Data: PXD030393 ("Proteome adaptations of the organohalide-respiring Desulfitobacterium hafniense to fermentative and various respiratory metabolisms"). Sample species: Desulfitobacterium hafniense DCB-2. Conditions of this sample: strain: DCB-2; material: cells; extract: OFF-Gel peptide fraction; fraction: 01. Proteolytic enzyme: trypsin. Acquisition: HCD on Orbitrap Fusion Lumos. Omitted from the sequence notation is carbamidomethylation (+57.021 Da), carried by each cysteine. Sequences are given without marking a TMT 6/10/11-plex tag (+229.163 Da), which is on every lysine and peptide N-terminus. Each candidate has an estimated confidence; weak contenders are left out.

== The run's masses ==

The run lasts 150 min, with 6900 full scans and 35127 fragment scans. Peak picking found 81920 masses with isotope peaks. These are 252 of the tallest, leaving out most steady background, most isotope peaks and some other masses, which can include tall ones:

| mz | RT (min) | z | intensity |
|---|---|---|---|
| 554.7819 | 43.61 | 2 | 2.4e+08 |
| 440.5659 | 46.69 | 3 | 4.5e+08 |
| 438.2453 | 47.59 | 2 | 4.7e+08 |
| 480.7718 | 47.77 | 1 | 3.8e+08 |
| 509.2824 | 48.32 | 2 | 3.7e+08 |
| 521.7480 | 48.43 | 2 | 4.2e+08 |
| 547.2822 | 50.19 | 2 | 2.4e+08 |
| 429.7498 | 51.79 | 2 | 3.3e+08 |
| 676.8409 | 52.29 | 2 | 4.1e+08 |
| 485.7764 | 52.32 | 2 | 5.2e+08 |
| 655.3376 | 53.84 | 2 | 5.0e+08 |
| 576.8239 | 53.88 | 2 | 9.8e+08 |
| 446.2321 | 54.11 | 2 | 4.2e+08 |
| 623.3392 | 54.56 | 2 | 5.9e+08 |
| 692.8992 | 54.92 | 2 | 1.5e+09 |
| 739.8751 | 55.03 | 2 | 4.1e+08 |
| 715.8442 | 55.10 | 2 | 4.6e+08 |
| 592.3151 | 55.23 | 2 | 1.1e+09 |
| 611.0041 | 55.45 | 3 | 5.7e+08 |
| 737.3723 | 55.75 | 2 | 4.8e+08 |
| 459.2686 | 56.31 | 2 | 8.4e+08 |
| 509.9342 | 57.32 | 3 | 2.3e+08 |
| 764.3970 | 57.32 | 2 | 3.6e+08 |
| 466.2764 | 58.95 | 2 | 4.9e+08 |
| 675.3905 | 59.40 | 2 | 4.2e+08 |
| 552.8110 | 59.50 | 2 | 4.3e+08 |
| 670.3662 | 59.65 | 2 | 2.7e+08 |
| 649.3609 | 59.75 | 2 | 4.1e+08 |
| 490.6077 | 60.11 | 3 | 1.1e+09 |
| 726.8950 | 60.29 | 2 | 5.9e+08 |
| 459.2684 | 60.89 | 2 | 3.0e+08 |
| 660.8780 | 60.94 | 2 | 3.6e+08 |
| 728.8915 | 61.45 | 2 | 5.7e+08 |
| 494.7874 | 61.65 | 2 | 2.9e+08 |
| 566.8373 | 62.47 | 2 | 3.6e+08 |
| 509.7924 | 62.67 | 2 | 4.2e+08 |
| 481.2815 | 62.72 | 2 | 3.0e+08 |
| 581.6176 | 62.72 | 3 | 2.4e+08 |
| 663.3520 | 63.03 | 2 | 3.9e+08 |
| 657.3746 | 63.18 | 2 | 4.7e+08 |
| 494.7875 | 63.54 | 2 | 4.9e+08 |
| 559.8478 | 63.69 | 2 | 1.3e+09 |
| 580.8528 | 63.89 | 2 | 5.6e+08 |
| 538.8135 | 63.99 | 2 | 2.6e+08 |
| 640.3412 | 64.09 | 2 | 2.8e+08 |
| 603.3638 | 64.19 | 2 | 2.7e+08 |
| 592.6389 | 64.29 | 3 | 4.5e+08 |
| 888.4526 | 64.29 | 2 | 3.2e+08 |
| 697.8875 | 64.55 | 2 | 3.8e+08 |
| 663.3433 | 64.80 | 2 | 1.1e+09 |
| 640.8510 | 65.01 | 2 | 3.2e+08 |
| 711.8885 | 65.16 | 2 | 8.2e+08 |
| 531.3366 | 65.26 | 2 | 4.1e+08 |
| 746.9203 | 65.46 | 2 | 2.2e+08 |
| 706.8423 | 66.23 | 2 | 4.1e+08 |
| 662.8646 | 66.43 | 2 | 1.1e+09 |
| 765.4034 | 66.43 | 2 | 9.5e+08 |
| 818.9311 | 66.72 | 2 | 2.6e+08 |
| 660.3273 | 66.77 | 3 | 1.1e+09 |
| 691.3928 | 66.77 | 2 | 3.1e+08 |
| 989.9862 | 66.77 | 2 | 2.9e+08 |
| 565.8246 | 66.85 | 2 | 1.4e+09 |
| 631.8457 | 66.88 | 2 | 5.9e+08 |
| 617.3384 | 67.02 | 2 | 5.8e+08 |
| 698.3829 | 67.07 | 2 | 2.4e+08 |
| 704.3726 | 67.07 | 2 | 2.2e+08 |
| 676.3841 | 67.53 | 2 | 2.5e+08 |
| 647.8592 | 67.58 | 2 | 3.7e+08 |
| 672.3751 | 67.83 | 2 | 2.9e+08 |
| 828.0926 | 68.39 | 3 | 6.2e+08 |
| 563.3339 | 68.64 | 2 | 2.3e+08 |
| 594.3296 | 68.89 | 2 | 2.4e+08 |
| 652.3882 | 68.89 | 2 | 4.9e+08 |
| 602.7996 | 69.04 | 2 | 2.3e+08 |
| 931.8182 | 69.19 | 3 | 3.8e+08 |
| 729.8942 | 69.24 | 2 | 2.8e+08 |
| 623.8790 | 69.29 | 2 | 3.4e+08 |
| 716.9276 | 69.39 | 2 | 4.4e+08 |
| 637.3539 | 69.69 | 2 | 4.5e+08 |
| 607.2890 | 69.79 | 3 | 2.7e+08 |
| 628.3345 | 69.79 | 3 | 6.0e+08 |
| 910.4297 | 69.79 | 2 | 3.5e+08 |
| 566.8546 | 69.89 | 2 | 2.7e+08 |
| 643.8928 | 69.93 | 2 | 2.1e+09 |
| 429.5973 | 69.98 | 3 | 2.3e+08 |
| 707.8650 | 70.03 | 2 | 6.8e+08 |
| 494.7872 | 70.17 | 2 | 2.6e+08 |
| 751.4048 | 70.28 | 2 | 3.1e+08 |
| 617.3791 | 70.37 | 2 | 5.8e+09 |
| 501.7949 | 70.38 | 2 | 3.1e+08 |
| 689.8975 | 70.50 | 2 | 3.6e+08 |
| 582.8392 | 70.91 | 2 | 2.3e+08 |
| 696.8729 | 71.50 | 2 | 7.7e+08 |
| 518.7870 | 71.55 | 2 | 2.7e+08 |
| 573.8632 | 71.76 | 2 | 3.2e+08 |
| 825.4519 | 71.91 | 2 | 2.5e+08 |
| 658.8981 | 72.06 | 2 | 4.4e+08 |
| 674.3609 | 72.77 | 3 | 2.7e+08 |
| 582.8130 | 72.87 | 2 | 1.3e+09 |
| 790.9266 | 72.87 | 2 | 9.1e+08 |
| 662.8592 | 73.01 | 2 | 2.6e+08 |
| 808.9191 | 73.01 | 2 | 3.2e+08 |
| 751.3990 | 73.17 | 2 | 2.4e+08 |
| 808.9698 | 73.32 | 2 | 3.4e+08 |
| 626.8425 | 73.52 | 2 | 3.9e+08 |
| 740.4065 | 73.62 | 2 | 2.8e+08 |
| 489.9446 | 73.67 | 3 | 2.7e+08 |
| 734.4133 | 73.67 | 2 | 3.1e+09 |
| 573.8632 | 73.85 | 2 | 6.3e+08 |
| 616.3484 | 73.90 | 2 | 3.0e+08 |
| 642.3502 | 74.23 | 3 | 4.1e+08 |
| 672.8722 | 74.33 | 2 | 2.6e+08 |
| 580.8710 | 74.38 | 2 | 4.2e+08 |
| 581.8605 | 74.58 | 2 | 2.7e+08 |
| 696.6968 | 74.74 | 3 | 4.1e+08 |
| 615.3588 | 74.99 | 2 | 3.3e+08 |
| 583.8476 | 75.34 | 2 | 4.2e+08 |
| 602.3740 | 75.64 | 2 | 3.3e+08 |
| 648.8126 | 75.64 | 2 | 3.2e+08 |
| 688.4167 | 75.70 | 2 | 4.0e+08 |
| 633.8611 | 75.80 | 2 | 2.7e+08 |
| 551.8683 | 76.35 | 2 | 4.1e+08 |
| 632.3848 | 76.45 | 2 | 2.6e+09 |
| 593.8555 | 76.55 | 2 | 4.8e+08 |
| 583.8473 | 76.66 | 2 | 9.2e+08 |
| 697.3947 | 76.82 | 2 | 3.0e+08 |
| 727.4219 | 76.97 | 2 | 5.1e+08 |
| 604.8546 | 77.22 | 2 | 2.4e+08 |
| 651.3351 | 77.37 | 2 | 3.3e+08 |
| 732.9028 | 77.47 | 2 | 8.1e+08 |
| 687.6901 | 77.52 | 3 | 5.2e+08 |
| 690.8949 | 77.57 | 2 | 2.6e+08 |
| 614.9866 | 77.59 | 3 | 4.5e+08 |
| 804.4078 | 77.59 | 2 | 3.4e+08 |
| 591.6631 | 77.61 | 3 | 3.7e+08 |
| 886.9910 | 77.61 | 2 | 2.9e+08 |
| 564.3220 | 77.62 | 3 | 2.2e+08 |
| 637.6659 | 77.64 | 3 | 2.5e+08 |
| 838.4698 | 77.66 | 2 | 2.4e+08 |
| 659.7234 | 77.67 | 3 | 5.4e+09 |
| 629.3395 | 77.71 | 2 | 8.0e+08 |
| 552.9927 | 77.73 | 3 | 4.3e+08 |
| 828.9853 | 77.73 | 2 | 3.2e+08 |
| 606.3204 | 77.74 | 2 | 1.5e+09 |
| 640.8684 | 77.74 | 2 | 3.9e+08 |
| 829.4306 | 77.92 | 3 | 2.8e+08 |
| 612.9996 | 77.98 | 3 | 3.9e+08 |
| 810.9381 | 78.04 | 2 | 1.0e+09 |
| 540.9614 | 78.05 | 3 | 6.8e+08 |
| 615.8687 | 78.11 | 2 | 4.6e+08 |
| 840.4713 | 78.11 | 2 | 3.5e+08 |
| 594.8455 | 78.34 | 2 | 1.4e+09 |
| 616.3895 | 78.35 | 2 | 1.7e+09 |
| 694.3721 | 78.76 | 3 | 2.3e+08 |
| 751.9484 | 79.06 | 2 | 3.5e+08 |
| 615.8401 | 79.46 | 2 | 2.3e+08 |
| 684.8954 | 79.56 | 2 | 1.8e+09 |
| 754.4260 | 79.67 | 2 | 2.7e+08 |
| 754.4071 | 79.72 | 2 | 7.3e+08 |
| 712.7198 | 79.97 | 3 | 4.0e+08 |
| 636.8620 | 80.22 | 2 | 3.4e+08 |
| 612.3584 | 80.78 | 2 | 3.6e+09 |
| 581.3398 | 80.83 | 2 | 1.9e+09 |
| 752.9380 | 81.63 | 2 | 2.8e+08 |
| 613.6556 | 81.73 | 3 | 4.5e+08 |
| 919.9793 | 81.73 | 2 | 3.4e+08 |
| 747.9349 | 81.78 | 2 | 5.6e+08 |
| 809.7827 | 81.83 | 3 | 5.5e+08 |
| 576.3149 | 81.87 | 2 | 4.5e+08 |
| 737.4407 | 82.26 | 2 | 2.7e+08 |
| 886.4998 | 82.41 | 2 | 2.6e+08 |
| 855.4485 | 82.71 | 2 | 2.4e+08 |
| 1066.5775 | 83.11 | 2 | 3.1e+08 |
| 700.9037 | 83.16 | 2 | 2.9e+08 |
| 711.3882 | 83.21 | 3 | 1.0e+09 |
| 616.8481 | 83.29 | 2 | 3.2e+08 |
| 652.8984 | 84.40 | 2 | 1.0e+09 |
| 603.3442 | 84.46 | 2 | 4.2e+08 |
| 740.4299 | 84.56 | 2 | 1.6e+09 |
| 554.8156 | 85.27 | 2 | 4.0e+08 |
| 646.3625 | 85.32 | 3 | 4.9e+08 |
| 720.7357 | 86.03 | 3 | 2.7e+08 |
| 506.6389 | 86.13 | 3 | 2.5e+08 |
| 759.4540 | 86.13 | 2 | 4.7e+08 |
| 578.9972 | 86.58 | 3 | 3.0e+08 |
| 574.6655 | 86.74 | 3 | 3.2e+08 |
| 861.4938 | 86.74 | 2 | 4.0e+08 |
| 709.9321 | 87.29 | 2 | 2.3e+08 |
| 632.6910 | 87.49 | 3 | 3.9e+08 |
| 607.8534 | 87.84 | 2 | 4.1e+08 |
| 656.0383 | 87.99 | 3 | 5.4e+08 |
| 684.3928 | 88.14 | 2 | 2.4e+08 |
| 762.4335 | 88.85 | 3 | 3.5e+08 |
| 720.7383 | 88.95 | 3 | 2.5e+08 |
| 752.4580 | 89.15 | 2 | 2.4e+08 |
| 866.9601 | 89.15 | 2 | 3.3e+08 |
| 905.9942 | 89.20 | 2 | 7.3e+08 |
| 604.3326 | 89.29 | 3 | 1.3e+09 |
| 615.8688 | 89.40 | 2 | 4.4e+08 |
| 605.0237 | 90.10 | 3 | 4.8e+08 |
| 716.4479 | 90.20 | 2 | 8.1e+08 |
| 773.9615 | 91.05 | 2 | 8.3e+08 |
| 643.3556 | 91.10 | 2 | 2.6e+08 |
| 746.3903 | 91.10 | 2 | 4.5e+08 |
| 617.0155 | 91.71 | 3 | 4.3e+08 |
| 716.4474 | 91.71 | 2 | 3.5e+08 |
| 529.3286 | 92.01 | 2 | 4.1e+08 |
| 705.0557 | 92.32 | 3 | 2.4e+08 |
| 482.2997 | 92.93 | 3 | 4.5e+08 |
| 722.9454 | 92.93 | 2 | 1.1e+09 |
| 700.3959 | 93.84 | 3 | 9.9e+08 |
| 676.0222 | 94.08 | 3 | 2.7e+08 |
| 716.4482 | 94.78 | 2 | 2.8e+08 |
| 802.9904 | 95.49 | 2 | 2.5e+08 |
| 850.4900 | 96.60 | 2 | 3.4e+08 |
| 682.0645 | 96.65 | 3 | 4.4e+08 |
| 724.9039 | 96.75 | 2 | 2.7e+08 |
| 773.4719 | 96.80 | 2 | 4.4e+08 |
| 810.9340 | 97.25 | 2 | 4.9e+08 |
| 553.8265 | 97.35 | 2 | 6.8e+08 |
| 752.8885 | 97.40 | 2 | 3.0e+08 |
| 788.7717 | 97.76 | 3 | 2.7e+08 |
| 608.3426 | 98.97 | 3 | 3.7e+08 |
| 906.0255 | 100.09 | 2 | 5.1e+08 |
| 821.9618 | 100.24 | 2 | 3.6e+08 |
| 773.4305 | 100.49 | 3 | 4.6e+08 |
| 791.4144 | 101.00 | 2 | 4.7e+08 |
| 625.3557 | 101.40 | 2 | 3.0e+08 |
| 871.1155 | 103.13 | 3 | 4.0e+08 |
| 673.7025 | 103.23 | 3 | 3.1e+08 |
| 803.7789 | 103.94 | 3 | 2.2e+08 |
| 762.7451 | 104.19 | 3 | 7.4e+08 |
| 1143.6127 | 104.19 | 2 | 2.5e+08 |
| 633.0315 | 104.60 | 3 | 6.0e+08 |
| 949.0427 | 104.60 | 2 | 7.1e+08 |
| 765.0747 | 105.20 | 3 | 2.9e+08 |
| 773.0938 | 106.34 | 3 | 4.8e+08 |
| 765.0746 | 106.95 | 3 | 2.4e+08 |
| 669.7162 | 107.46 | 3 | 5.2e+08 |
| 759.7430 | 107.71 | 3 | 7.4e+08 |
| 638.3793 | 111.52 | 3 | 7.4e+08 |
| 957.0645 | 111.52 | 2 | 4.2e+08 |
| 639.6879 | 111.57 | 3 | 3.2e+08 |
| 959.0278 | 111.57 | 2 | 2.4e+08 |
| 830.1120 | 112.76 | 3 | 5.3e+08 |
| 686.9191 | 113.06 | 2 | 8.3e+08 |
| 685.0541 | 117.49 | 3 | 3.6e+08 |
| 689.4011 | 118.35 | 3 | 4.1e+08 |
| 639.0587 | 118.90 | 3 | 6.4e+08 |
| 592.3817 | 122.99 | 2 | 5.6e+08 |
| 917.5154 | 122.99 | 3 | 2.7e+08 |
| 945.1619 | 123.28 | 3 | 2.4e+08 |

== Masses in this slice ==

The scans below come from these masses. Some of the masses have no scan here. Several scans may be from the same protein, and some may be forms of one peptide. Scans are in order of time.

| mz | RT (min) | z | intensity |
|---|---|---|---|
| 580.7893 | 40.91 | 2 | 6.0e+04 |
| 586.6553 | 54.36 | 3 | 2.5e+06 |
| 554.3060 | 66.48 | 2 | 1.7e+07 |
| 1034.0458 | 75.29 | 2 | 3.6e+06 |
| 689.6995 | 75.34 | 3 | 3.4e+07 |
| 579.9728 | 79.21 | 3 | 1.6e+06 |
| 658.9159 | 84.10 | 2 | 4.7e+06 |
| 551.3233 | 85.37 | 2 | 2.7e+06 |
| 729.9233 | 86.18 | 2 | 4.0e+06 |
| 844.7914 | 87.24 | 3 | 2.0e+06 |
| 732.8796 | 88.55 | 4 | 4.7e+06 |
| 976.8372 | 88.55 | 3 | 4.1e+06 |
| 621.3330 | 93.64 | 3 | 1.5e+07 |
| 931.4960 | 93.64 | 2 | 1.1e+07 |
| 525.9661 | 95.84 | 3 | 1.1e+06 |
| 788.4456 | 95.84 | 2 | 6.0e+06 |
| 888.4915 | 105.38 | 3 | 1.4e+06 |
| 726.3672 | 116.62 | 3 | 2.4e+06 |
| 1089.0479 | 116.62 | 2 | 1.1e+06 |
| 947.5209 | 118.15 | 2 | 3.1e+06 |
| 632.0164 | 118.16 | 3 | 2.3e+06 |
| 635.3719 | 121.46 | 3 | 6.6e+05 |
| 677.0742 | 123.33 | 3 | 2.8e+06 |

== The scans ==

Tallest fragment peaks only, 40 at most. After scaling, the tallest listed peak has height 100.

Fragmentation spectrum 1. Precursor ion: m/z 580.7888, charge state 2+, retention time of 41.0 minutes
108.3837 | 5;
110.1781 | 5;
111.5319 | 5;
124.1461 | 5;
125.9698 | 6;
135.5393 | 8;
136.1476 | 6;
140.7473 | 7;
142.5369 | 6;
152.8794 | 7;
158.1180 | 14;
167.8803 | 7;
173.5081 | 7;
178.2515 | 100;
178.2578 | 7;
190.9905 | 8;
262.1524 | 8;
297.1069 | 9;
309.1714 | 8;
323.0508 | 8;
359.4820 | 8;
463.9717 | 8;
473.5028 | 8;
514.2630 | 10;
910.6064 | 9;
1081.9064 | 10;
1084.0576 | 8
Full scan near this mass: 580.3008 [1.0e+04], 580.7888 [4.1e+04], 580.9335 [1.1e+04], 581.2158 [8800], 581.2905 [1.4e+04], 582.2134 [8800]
Best candidate: not identified

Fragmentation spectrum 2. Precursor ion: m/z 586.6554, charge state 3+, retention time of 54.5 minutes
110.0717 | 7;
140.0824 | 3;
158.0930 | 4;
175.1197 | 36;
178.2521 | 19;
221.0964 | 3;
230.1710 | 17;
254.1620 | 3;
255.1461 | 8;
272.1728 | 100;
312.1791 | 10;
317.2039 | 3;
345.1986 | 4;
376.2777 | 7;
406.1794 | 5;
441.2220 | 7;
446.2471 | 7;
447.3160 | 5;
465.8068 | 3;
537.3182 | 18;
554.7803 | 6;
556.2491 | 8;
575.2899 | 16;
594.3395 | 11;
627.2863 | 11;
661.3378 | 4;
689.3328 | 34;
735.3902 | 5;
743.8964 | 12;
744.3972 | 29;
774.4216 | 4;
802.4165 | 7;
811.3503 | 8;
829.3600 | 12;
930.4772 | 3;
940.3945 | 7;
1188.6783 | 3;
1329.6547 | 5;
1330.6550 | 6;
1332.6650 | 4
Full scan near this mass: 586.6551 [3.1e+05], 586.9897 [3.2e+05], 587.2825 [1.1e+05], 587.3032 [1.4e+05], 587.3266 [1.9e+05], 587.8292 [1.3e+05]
Best candidate: EKIEDNPSDPR - 90%
Peak assignments:
y1	175.1197
y2	272.1728
b5++	537.3182
b6++	594.3395
b9++	743.8964
y1-NH3	158.0930
y2-H2O	254.1620
y2-NH3	255.1461
b9-NH3++	735.3902
cleaved tag	230.1710

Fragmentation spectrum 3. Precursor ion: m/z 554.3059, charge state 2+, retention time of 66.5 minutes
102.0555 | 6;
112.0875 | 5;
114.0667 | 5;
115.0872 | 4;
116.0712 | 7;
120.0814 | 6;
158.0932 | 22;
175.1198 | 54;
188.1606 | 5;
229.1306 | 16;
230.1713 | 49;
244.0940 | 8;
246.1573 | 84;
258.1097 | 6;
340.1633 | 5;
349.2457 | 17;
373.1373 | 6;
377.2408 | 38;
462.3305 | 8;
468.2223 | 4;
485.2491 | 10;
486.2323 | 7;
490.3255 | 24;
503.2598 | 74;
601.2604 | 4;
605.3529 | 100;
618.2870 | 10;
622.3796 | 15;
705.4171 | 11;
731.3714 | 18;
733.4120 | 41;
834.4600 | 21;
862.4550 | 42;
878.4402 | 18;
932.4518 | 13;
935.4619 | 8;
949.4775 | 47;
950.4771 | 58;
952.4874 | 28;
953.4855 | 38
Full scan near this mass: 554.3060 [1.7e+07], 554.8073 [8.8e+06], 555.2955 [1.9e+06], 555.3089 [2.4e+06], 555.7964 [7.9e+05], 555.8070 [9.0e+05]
Best candidate: FIDQEAR - 99%
Peak assignments:
y1	175.1198
y2	246.1573
y4	503.2598
y5	618.2870
y6	731.3714
b1	377.2408
b2	490.3255
b3	605.3529
b4	733.4120
b5	862.4550
y1-NH3	158.0932
y2-NH3	229.1306
y4-H2O	485.2491
y4-NH3	486.2323
y5-NH3	601.2604
a1	349.2457
a2	462.3305
a4	705.4171
a5	834.4600
int DQ	244.0940
int QE	258.1097
int DQE	373.1373
imm E	102.0555
imm R-NH3	112.0875
imm F	120.0814
cleaved tag	230.1713

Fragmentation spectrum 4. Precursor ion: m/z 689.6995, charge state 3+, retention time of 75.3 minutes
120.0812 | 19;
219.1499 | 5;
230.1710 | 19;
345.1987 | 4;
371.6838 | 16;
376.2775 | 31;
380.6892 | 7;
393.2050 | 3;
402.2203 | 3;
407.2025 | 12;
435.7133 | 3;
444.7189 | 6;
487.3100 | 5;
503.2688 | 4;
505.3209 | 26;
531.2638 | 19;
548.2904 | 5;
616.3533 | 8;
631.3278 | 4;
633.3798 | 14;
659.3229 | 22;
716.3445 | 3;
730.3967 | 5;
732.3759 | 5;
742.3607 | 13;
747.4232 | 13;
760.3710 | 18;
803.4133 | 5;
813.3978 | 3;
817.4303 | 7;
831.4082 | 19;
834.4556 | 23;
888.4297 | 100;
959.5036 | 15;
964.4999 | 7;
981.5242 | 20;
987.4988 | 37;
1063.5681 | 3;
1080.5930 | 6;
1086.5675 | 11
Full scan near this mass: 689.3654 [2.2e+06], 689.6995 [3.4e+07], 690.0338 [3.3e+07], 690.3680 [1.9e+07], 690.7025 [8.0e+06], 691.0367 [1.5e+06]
Best candidate: DGEQTAGVVFSNQEK - 99%
Peak assignments:
y1	376.2775
y2	505.3209
y3	633.3798
y4	747.4232
y5	834.4556
y6	981.5242
y7	1080.5930
b1	345.1987
b2	402.2203
b3	531.2638
b4	659.3229
b5	760.3710
b6	831.4082
b7	888.4297
b8	987.4988
b9	1086.5675
y2-H2O	487.3100
y3-NH3	616.3533
y4-NH3	730.3967
y5-NH3	817.4303
y6-NH3	964.4999
y7-NH3	1063.5681
b5-H2O	742.3607
b6-H2O	813.3978
a3	503.2688
a4	631.3278
a5	732.3759
a6	803.4133
a8	959.5036
imm F	120.0812
cleaved tag	230.1710

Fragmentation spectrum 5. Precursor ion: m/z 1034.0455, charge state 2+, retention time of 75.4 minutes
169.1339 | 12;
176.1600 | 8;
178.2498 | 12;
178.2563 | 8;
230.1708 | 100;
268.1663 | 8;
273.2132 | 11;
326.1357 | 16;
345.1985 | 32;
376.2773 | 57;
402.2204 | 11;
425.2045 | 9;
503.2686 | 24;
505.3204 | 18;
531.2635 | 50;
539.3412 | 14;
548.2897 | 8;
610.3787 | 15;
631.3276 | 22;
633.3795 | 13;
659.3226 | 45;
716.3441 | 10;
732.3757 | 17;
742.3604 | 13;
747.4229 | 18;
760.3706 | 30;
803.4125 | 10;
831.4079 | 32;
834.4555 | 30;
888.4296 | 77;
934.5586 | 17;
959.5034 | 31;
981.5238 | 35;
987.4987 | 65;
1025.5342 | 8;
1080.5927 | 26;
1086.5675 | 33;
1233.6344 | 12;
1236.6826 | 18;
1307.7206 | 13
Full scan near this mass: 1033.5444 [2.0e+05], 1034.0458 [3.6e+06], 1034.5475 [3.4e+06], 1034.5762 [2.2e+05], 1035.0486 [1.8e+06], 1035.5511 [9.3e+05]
The same neutral mass as scan 4, in a different charge state and at about the same time. Shared peaks include scan 4's b9, y1, y2, y3, y4, y5, y6 and y7.
Best candidate: DGEQTAGVVFSNQEK - 99%
Peak assignments:
y1	376.2773
y2	505.3204
y3	633.3795
y4	747.4229
y5	834.4555
y6	981.5238
y7	1080.5927
y9	1236.6826
y10	1307.7206
b1	345.1985
b2	402.2204
b3	531.2635
b4	659.3226
b5	760.3706
b6	831.4079
b7	888.4296
b8	987.4987
b9	1086.5675
b10	1233.6344
b5-H2O	742.3604
a3	503.2686
a4	631.3276
a5	732.3757
a6	803.4125
a8	959.5034
p-NH3++	1025.5342
cleaved tag	230.1708

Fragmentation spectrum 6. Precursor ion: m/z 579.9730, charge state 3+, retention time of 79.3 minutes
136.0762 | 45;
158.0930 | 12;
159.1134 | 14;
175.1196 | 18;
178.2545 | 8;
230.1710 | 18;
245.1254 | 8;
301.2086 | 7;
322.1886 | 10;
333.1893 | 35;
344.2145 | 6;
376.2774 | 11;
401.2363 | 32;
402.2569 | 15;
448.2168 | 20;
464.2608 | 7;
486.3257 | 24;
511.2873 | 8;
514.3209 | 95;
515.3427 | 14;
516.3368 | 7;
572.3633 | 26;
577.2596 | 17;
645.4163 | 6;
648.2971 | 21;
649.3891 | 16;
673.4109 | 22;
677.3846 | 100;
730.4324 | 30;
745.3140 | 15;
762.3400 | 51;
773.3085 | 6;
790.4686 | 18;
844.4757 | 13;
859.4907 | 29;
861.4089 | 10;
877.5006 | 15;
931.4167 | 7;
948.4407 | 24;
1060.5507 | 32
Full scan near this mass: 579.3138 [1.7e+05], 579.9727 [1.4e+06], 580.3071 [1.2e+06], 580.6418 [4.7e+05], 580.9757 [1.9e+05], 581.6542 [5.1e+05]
Best candidate: NGLYISVNAEDASR - 99%
Peak assignments:
y1	175.1196
y3	333.1893
y4	448.2168
y5	577.2596
y6	648.2971
y7	762.3400
y8	861.4089
y9	948.4407
b1	344.2145
b2	401.2363
b3	514.3209
b4	677.3846
b5	790.4686
b6	877.5006
y1-NH3	158.0930
y2-NH3	245.1254
y7-NH3	745.3140
y9-NH3	931.4167
b6-H2O	859.4907
a3	486.3257
a4	649.3891
imm Y	136.0762
cleaved tag	230.1710

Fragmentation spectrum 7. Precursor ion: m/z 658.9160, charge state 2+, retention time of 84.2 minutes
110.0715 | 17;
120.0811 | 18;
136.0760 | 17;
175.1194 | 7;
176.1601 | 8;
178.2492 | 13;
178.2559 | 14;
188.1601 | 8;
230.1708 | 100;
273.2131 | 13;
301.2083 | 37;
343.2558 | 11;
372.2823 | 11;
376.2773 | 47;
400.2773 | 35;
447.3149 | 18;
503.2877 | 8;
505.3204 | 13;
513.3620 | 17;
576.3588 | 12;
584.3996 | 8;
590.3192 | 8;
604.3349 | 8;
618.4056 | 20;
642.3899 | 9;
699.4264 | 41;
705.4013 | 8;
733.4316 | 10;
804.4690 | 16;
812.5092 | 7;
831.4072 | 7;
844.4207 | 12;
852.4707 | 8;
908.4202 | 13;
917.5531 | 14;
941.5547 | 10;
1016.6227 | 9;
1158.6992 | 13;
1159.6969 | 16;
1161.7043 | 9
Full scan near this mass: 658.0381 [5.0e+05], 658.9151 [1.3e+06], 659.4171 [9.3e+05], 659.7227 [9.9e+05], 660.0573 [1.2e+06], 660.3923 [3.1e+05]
Best candidate: AVIADIEK - 99%
Peak assignments:
y1	376.2773
y2	505.3204
y3	618.4056
y4	733.4316
y5	804.4690
y6	917.5531
y7	1016.6227
b1	301.2083
b2	400.2773
b3	513.3620
b4	584.3996
b5	699.4264
b6	812.5092
b7	941.5547
a1	273.2131
a2	372.2823
cleaved tag	230.1708

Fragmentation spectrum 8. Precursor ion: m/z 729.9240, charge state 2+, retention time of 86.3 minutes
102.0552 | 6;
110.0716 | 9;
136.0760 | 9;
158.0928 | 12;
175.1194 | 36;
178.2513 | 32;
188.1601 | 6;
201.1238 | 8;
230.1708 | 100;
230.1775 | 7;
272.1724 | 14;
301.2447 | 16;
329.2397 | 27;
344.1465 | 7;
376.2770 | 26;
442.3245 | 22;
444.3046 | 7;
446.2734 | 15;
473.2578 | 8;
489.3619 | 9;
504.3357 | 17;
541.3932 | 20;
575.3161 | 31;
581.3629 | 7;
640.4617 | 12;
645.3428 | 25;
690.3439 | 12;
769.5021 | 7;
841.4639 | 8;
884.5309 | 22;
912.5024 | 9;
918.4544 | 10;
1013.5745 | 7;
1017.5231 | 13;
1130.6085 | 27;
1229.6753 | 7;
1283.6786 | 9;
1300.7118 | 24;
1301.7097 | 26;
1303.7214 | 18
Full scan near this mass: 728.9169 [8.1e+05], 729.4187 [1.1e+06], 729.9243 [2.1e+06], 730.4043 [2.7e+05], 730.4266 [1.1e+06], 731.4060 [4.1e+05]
Best candidate: VLVVEDEASIR - 99%
Peak assignments:
y1	175.1194
y4	446.2734
y5	575.3161
y6	690.3439
y8	918.4544
y9	1017.5231
y10	1130.6085
b1	329.2397
b2	442.3245
b3	541.3932
b4	640.4617
b5	769.5021
b6	884.5309
b7	1013.5745
y1-NH3	158.0928
a1	301.2447
int SI	201.1238
int VED	344.1465
imm E	102.0552
cleaved tag	230.1708

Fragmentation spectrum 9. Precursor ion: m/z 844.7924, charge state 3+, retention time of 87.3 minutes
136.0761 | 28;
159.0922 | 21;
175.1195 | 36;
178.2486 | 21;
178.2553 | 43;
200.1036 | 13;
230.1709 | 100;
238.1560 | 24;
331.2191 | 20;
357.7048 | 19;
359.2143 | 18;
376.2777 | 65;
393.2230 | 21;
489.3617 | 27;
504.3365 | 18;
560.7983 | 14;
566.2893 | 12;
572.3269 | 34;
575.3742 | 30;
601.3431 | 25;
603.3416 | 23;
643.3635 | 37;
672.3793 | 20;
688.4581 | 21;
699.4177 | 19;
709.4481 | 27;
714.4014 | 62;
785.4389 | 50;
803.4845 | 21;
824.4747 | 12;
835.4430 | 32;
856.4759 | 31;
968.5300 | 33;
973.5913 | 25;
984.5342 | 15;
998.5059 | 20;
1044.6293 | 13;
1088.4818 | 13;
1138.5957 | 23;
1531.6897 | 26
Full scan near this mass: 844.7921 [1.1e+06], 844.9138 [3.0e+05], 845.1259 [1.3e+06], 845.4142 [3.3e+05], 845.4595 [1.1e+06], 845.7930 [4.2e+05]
Best candidate: GAVDAAAAQM[Oxidation]ASAQAGLDIAQK - 99%
Peak assignments:
y1	376.2777
y2	504.3365
y3	575.3742
y4	688.4581
y5	803.4845
y7	973.5913
y8	1044.6293
b4	572.3269
b5	643.3635
b6	714.4014
b7	785.4389
b8	856.4759
b9	984.5342
cleaved tag	230.1709

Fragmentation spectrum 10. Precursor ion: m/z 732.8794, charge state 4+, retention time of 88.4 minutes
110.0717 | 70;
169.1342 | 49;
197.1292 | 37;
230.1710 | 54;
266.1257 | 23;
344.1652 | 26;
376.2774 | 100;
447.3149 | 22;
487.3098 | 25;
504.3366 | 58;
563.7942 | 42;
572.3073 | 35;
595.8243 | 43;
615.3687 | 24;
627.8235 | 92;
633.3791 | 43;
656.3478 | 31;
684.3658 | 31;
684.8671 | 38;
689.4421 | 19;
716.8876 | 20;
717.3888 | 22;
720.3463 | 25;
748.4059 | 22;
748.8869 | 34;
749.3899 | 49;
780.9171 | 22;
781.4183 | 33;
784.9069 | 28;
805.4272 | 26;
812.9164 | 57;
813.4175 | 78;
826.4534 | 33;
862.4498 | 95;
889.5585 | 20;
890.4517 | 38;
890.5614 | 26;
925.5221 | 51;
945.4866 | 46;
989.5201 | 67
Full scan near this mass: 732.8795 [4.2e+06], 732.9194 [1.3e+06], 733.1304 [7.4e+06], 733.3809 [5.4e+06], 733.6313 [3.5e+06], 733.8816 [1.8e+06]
Best candidate: M[Oxidation]LDDLGVHQIEAGVPVM[Oxidation]GGDEQK - 99%
Peak assignments:
y1	376.2774
y2	504.3366
y3	633.3791
y4	748.4059
y5	805.4272
y6	862.4498
b4	720.3463
b6	890.4517
b7	989.5201
b8++	563.7942
b9++	627.8235
b10++	684.3658
b11++	748.8869
b13++	812.9164
y2-NH3	487.3098
y3-H2O	615.3687
y7-CH4SO	945.4866
b4-CH4SO	656.3478
b6-CH4SO	826.4534
b7-CH4SO	925.5221
int VP-CO	169.1342
int VP	197.1292
int HQ	266.1257
int PVM[Oxidation]	344.1652
imm H	110.0717
cleaved tag	230.1710
b10++ M+1	684.8671
b11++ M+1	749.3899
b13++ M+1	813.4175

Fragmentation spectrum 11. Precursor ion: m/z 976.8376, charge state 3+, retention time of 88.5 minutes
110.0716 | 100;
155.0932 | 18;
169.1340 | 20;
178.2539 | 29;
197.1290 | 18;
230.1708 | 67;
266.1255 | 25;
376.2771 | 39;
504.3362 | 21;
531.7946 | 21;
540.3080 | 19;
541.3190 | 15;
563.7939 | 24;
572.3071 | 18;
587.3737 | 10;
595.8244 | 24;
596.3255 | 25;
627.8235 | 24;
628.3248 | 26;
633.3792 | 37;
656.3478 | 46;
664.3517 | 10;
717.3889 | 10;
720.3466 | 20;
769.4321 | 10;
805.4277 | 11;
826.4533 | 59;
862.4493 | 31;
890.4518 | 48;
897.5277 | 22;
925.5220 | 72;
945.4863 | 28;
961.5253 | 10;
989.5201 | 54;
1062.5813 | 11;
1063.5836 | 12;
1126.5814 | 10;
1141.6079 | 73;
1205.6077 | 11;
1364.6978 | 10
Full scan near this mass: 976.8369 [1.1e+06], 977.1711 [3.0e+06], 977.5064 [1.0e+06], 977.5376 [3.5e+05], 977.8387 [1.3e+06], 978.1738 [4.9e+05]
Same neutral mass as scan 10, in a different charge state and at about the same time. Recurring here: that scan's b7, b8++, b9++, y1, y2, y3, y5 and y6.
Best candidate: M[Oxidation]LDDLGVHQIEAGVPVM[Oxidation]GGDEQK - 99%
Peak assignments:
y1	376.2771
y2	504.3362
y3	633.3792
y5	805.4277
y6	862.4493
y9	1205.6077
b4	720.3466
b6	890.4518
b7	989.5201
b8	1126.5814
b8++	563.7939
b9++	627.8235
y7-CH4SO	945.4863
y9-CH4SO	1141.6079
b3-CH4SO	541.3190
b4-CH4SO	656.3478
b5-CH4SO	769.4321
b6-CH4SO	826.4533
b7-CH4SO	925.5220
b8-CH4SO	1062.5813
a7	961.5253
imm H	110.0716
cleaved tag	230.1708
b9++ M+1	628.3248
b8-CH4SO M+1	1063.5836

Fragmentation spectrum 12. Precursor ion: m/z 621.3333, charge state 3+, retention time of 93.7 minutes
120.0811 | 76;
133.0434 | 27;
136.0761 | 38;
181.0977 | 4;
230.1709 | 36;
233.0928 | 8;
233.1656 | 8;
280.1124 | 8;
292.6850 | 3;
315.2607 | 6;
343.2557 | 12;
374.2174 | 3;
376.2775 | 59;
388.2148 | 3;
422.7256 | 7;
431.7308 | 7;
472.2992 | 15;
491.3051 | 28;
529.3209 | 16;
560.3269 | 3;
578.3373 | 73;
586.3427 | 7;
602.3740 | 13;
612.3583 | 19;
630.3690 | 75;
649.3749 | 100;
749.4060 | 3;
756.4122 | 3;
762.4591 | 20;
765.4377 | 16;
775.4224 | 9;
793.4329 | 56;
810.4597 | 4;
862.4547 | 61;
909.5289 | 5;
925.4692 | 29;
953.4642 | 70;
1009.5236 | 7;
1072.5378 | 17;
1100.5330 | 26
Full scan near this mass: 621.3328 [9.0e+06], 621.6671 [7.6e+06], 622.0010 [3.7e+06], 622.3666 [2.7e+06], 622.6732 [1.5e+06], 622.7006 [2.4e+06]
Best candidate: IEGTYCFIASDK - 99%
Peak assignments:
y1	376.2775
y2	491.3051
y3	578.3373
y4	649.3749
y5	762.4591
y6	909.5289
b1	343.2557
b2	472.2992
b3	529.3209
b4	630.3690
b5	793.4329
b6	953.4642
b7	1100.5330
y3-H2O	560.3269
b4-H2O	612.3583
b5-H2O	775.4224
a1	315.2607
a4	602.3740
a5	765.4377
a6	925.4692
a7	1072.5378
imm F	120.0811
imm C(cam)	133.0434
imm Y	136.0761
cleaved tag	230.1709

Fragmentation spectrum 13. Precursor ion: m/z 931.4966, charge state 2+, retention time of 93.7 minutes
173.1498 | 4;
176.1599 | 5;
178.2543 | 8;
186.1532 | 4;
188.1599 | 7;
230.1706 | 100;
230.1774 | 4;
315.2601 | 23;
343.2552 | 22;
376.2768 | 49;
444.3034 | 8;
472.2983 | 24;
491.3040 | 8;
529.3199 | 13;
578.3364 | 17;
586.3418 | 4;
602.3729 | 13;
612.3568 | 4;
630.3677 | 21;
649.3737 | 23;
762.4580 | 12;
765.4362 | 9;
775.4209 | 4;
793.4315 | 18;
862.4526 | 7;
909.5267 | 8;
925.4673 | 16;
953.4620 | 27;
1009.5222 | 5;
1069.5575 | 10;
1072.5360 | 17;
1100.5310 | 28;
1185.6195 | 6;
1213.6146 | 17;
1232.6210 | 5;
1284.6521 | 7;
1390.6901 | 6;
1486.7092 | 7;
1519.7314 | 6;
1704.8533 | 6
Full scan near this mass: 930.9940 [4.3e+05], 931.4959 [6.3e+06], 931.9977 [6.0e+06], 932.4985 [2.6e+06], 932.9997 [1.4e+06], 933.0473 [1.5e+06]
The same neutral mass as scan 12, in a different charge state and at about the same time. Recurring here: that scan's b6, b7, y1, y2, y3, y4, y5 and y6.
Best candidate: IEGTYCFIASDK - 99%
Peak assignments:
y1	376.2768
y2	491.3040
y3	578.3364
y4	649.3737
y5	762.4580
y6	909.5267
y7	1069.5575
y8	1232.6210
y10	1390.6901
y11	1519.7314
b1	343.2552
b2	472.2983
b3	529.3199
b4	630.3677
b5	793.4315
b6	953.4620
b7	1100.5310
b8	1213.6146
b9	1284.6521
b11	1486.7092
b4-H2O	612.3568
b5-H2O	775.4209
a1	315.2601
a2	444.3034
a4	602.3729
a5	765.4362
a6	925.4673
a7	1072.5360
a8	1185.6195
cleaved tag	230.1706

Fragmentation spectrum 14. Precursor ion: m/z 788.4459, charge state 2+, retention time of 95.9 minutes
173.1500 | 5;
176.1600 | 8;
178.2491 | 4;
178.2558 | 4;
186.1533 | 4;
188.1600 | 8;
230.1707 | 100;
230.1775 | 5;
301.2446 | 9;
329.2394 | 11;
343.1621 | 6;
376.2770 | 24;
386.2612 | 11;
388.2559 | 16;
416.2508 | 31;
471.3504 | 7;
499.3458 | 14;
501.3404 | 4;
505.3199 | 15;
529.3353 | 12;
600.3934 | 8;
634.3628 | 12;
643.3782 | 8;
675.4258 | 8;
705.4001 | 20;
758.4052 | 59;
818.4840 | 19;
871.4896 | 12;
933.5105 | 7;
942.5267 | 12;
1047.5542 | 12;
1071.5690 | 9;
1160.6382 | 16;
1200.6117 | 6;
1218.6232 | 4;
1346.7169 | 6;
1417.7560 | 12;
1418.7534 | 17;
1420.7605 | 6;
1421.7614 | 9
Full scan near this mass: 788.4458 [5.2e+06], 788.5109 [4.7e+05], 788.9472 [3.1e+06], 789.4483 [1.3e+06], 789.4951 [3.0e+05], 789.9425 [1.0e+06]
Best candidate: WLNDIAEEK - 99%
Peak assignments:
y1	376.2770
y2	505.3199
y3	634.3628
y4	705.4001
y5	818.4840
y6	933.5105
y7	1047.5542
y8	1160.6382
b1	416.2508
b2	529.3353
b3	643.3782
b4	758.4052
b5	871.4896
b6	942.5267
b7	1071.5690
b8	1200.6117
a1	388.2559
a2	501.3404
int LND	343.1621
cleaved tag	230.1707

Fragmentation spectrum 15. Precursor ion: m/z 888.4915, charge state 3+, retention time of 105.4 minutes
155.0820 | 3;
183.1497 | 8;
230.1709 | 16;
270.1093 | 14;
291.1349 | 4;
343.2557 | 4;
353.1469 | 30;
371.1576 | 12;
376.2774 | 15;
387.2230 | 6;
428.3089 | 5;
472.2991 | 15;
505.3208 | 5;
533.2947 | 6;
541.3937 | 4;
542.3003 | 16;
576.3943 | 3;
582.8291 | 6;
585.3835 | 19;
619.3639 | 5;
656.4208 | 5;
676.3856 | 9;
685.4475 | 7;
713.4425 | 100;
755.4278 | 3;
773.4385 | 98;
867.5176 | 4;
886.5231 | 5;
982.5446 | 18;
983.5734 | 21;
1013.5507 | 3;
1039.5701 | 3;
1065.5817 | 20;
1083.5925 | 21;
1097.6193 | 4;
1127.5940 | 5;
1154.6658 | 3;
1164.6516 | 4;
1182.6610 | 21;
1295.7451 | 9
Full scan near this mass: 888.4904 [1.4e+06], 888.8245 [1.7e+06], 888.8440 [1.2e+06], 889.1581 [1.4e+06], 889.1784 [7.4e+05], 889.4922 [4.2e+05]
Best candidate: VVIDNQDNLPLTFGM[Oxidation]NATVK - 90%
Peak assignments:
y1	376.2774
y3	576.3943
b2	428.3089
b3	541.3937
b4	656.4208
b7	1013.5507
b8	1127.5940
cleaved tag	230.1709
Another precursor seems to contribute: IEIQPGDTVIISANPIPGNEK [z=3] - b2 472.2991, y2 505.3208, b3 585.3835, y3 619.3639, y4 676.3856, b4 713.4425, y5 773.4385, b6 867.5176, y6 886.5231, b7 982.5446, y7 983.5734, b8 1083.5925, y8 1097.6193, b9 1182.6610, b10 1295.7451

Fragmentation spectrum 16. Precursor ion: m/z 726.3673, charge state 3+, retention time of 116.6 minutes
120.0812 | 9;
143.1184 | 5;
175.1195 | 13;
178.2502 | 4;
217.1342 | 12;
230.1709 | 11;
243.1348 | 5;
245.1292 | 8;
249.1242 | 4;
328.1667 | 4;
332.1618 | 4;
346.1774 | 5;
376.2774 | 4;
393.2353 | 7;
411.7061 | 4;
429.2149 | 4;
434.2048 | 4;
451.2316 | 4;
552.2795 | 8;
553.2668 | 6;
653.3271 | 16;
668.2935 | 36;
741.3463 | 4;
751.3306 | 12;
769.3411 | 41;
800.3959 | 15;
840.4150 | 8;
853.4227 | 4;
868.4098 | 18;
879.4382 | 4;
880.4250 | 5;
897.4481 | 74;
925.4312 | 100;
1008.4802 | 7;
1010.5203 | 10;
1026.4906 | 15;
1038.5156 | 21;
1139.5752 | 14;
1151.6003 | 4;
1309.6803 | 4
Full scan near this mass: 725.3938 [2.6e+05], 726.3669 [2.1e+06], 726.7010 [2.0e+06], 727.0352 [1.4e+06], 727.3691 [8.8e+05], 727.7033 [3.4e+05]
Best candidate: YCDTVGILEPFTTFER - 99%
Peak assignments:
y1	175.1195
y3	451.2316
y4	552.2795
y5	653.3271
y6	800.3959
y7	897.4481
y8	1026.4906
y9	1139.5752
y11	1309.6803
b1	393.2353
b2	553.2668
b3	668.2935
b4	769.3411
b5	868.4098
b6	925.4312
b7	1038.5156
b8	1151.6003
y3-NH3	434.2048
y7-H2O	879.4382
y7-NH3	880.4250
y8-H2O	1008.4802
b4-H2O	751.3306
a4	741.3463
a5	840.4150
a7	1010.5203
int PF-CO	217.1342
int LE	243.1348
int PF	245.1292
int FT	249.1242
int PFT-H2O	328.1667
int PFT	346.1774
imm F	120.0812
cleaved tag	230.1709

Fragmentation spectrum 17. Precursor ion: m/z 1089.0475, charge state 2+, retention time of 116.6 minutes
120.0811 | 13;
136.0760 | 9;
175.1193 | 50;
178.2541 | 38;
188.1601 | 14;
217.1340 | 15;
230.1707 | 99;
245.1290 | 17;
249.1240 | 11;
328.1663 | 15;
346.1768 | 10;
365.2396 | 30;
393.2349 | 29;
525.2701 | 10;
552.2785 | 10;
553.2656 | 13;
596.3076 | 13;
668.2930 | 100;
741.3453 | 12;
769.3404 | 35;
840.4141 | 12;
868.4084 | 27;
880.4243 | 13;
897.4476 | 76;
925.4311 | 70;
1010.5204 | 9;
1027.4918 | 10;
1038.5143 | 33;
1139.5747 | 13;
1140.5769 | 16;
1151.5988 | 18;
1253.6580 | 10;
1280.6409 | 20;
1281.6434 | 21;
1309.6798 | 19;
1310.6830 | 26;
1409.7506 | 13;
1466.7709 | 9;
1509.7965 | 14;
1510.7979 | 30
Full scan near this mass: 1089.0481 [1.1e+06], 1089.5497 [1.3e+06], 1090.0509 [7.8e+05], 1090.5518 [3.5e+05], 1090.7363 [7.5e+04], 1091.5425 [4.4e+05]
Same neutral mass as scan 16, at another charge and at about the same time. Shared peaks include scan 16's b6, b7, b8, y1, y4, y7, y9 and y11.
Best candidate: YCDTVGILEPFTTFER - 99%
Peak assignments:
y1	175.1193
y4	552.2785
y7	897.4476
y9	1139.5747
y11	1309.6798
y13	1509.7965
b1	393.2349
b2	553.2656
b3	668.2930
b4	769.3404
b5	868.4084
b6	925.4311
b7	1038.5143
b8	1151.5988
b9	1280.6409
y7-NH3	880.4243
a1	365.2396
a2	525.2701
a4	741.3453
a5	840.4141
a7	1010.5204
int PF-CO	217.1340
int PF	245.1290
int FT	249.1240
int PFT-H2O	328.1663
int PFT	346.1768
imm F	120.0811
imm Y	136.0760
cleaved tag	230.1707
y9 M+1	1140.5769
b9 M+1	1281.6434
y11 M+1	1310.6830

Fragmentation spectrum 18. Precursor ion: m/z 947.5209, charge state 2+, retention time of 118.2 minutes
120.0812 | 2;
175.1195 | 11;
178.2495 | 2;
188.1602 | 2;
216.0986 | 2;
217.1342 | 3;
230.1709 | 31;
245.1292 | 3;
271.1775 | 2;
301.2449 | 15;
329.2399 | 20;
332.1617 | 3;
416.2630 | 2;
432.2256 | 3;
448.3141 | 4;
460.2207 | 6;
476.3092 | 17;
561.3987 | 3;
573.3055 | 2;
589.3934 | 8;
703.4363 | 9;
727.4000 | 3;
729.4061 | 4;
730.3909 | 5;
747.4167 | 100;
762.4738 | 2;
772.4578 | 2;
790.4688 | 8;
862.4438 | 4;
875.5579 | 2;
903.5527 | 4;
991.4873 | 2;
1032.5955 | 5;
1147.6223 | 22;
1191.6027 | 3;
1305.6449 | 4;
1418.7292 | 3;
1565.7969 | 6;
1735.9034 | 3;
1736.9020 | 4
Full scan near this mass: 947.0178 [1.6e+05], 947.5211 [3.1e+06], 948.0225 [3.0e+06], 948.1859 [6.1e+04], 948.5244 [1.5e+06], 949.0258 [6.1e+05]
Best candidate: VFLNSLEDPFSGAIR - 99%
Peak assignments:
y1	175.1195
y4	416.2630
y7	747.4167
y8	862.4438
y9	991.4873
y11	1191.6027
y12	1305.6449
y13	1418.7292
y14	1565.7969
b1	329.2399
b2	476.3092
b3	589.3934
b4	703.4363
b5	790.4688
b6	903.5527
b7	1032.5955
b8	1147.6223
y2-NH3	271.1775
y7-H2O	729.4061
y7-NH3	730.3909
b5-H2O	772.4578
a1	301.2449
a2	448.3141
a3	561.3987
a5	762.4738
a6	875.5579
int SGA	216.0986
int PF-CO	217.1342
int PF	245.1292
int PFS	332.1617
int PFSGA	460.2207
int PFSGAI	573.3055
imm F	120.0812
cleaved tag	230.1709

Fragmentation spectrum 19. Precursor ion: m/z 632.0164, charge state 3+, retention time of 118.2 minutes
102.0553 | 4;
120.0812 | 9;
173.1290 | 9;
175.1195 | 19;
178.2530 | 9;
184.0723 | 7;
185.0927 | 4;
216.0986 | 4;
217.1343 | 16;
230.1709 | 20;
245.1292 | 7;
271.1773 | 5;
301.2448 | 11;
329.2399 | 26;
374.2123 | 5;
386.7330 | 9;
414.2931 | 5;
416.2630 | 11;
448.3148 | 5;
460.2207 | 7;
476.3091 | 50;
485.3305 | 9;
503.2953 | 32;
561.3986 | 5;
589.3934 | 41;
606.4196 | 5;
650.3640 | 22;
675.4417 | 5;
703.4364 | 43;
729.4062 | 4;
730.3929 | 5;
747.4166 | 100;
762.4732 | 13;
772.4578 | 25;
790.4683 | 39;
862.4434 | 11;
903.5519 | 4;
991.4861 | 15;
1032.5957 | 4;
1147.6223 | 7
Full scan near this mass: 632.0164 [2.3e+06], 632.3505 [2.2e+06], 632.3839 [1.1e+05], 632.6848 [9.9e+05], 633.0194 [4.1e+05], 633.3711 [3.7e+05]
The same neutral mass as scan 18, at another charge and at about the same time. The peaks in common include scan 18's b6, b7, b8, y1, y4, y7, y8 and y9.
Best candidate: VFLNSLEDPFSGAIR - 99%
Peak assignments:
y1	175.1195
y4	416.2630
y5	503.2953
y6	650.3640
y7	747.4166
y7++	374.2123
y8	862.4434
y9	991.4861
b1	329.2399
b2	476.3091
b3	589.3934
b4	703.4364
b5	790.4683
b6	903.5519
b7	1032.5957
b8	1147.6223
y2-NH3	271.1773
y7-H2O	729.4062
y7-NH3	730.3929
b5-H2O	772.4578
a1	301.2448
a2	448.3148
a3	561.3986
a4	675.4417
a5	762.4732
int SGA	216.0986
int PF-CO	217.1343
int PF	245.1292
int PFSGA	460.2207
imm E	102.0553
imm F	120.0812
cleaved tag	230.1709

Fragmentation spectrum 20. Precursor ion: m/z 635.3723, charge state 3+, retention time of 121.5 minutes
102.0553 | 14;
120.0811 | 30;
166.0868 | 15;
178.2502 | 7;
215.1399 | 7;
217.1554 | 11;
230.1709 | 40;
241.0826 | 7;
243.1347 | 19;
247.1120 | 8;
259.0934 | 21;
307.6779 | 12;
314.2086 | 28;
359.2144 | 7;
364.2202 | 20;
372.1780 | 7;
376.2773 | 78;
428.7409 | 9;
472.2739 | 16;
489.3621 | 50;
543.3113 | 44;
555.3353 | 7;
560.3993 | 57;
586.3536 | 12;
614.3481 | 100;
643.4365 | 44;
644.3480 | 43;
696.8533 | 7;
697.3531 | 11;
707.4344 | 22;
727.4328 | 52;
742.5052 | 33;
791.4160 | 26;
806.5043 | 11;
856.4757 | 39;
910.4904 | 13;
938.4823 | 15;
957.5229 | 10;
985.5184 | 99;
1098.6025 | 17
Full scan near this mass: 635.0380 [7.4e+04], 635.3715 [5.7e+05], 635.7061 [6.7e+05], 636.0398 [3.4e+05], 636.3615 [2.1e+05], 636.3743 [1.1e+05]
Best candidate: AGNAALEEIVM[Oxidation]ALK - 99%
Peak assignments:
y1	376.2773
y2	489.3621
y3	560.3993
y4	707.4344
y5	806.5043
b3	472.2739
b4	543.3113
b5	614.3481
b6	727.4328
b7	856.4757
b8	985.5184
b9	1098.6025
y4-CH4SO	643.4365
y5-CH4SO	742.5052
a5	586.3536
a8	957.5229
int LE-CO	215.1399
int EE-H2O	241.0826
int LE	243.1347
int VM[Oxidation]	247.1120
int EE	259.0934
int LEE	372.1780
imm E	102.0553
cleaved tag	230.1709

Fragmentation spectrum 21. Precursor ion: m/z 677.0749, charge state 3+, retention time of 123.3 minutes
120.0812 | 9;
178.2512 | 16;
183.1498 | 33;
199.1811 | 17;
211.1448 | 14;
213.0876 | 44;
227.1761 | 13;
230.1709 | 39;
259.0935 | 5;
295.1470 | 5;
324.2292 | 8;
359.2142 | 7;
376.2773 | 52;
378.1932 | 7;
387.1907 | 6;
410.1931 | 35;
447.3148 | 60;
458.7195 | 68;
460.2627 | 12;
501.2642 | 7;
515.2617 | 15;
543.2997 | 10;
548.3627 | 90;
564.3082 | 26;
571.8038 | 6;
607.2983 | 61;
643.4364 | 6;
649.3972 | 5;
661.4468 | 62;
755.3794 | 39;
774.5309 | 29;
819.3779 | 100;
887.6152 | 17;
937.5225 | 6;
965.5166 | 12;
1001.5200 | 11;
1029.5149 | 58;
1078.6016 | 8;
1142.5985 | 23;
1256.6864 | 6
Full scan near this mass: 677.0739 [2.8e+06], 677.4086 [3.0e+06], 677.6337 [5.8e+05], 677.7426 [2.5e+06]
Best candidate: ETM[Oxidation]PDPLIIILTAK - 99%
Peak assignments:
y1	376.2773
y2	447.3148
y3	548.3627
y4	661.4468
y5	774.5309
y6	887.6152
b1	359.2142
b2	460.2627
b3	607.2983
b5	819.3779
b7	1029.5149
b8	1142.5985
y4-H2O	643.4364
b3-CH4SO	543.2997
b5-CH4SO	755.3794
b7-CH4SO	965.5166
b8-CH4SO	1078.6016
a7	1001.5200
int PL-CO	183.1498
int LI-CO	199.1811
int PL	211.1448
int PD	213.0876
int LI	227.1761
int PLI	324.2292
int PDPLII	649.3972
cleaved tag	230.1709

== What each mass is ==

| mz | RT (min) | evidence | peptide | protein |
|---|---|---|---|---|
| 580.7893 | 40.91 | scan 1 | unlabelled | - |
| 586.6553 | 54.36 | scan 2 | EKIEDNPSDPR | Stage 0 sporulation protein A homolog (B8FSL6) |
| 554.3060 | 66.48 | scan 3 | FIDQEAR | Metallophosphoesterase (B8G064) |
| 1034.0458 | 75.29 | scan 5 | DGEQTAGVVFSNQEK | Homocitrate synthase (B8FP49) |
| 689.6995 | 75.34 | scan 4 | DGEQTAGVVFSNQEK | Homocitrate synthase (B8FP49) |
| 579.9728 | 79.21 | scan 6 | NGLYISVNAEDASR | Homocitrate synthase (B8FP49) |
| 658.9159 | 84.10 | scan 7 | AVIADIEK | Homocitrate synthase (B8FP49) |
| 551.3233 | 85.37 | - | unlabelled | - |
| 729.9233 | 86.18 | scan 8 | VLVVEDEASIR | Stage 0 sporulation protein A homolog (B8FSL6) |
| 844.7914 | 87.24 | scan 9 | GAVDAAAAQM[Oxidation]ASAQAGLDIAQK | Secretion protein HlyD family protein (B8FRD8) |
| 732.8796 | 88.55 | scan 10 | M[Oxidation]LDDLGVHQIEAGVPVM[Oxidation]GGDEQK | Homocitrate synthase (B8FP49) |
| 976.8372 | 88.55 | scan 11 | M[Oxidation]LDDLGVHQIEAGVPVM[Oxidation]GGDEQK | Homocitrate synthase (B8FP49) |
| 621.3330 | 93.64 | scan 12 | IEGTYCFIASDK | Transcriptional regulator, MerR family (B8FUH0) |
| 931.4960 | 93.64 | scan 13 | IEGTYCFIASDK | Transcriptional regulator, MerR family (B8FUH0) |
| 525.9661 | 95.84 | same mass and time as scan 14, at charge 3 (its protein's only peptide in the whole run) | WLNDIAEEK | HicB-like antitoxin of toxin-antitoxin system domain-containing protein (B8FNX8) (rests on one peptide) |
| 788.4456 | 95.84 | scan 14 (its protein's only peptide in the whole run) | WLNDIAEEK | HicB-like antitoxin of toxin-antitoxin system domain-containing protein (B8FNX8) (rests on one peptide) |
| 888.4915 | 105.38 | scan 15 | VVIDNQDNLPLTFGM[Oxidation]NATVK | Secretion protein HlyD family protein (B8FRD8) |
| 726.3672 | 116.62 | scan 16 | YCDTVGILEPFTTFER | Homocitrate synthase (B8FP49) |
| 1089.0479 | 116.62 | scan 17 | YCDTVGILEPFTTFER | Homocitrate synthase (B8FP49) |
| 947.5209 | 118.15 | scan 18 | VFLNSLEDPFSGAIR | Metallophosphoesterase (B8G064) |
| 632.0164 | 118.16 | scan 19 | VFLNSLEDPFSGAIR | Metallophosphoesterase (B8G064) |
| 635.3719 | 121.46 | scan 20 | AGNAALEEIVM[Oxidation]ALK | Homocitrate synthase (B8FP49) |
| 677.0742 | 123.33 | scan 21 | ETM[Oxidation]PDPLIIILTAK | Stage 0 sporulation protein A homolog (B8FSL6) |

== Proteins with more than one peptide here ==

- Scans 2, 8 and 21: 3 peptides of Stage 0 sporulation protein A homolog (Dhaf_2193, B8FSL6). These scans cover residues 8-18, 73-86 and 206-216 of its 237 residues.
- Scans 3, 18 and 19: 2 peptides of Metallophosphoesterase (Dhaf_3102, B8G064). These scans cover residues 78-84 and 119-133 of its 259 residues.
- Scans 4, 5, 6, 7, 10, 11, 16, 17 and 20: 6 peptides of Homocitrate synthase (Dhaf_1522, B8FP49). These scans cover residues 15-29, 35-57, 77-84, 129-142, 165-180 and 229-242 of its 387 residues.
- Scans 9 and 15: 2 peptides of Secretion protein HlyD family protein (Dhaf_2016, B8FRD8). These scans cover residues 205-224 and 382-403 of its 517 residues.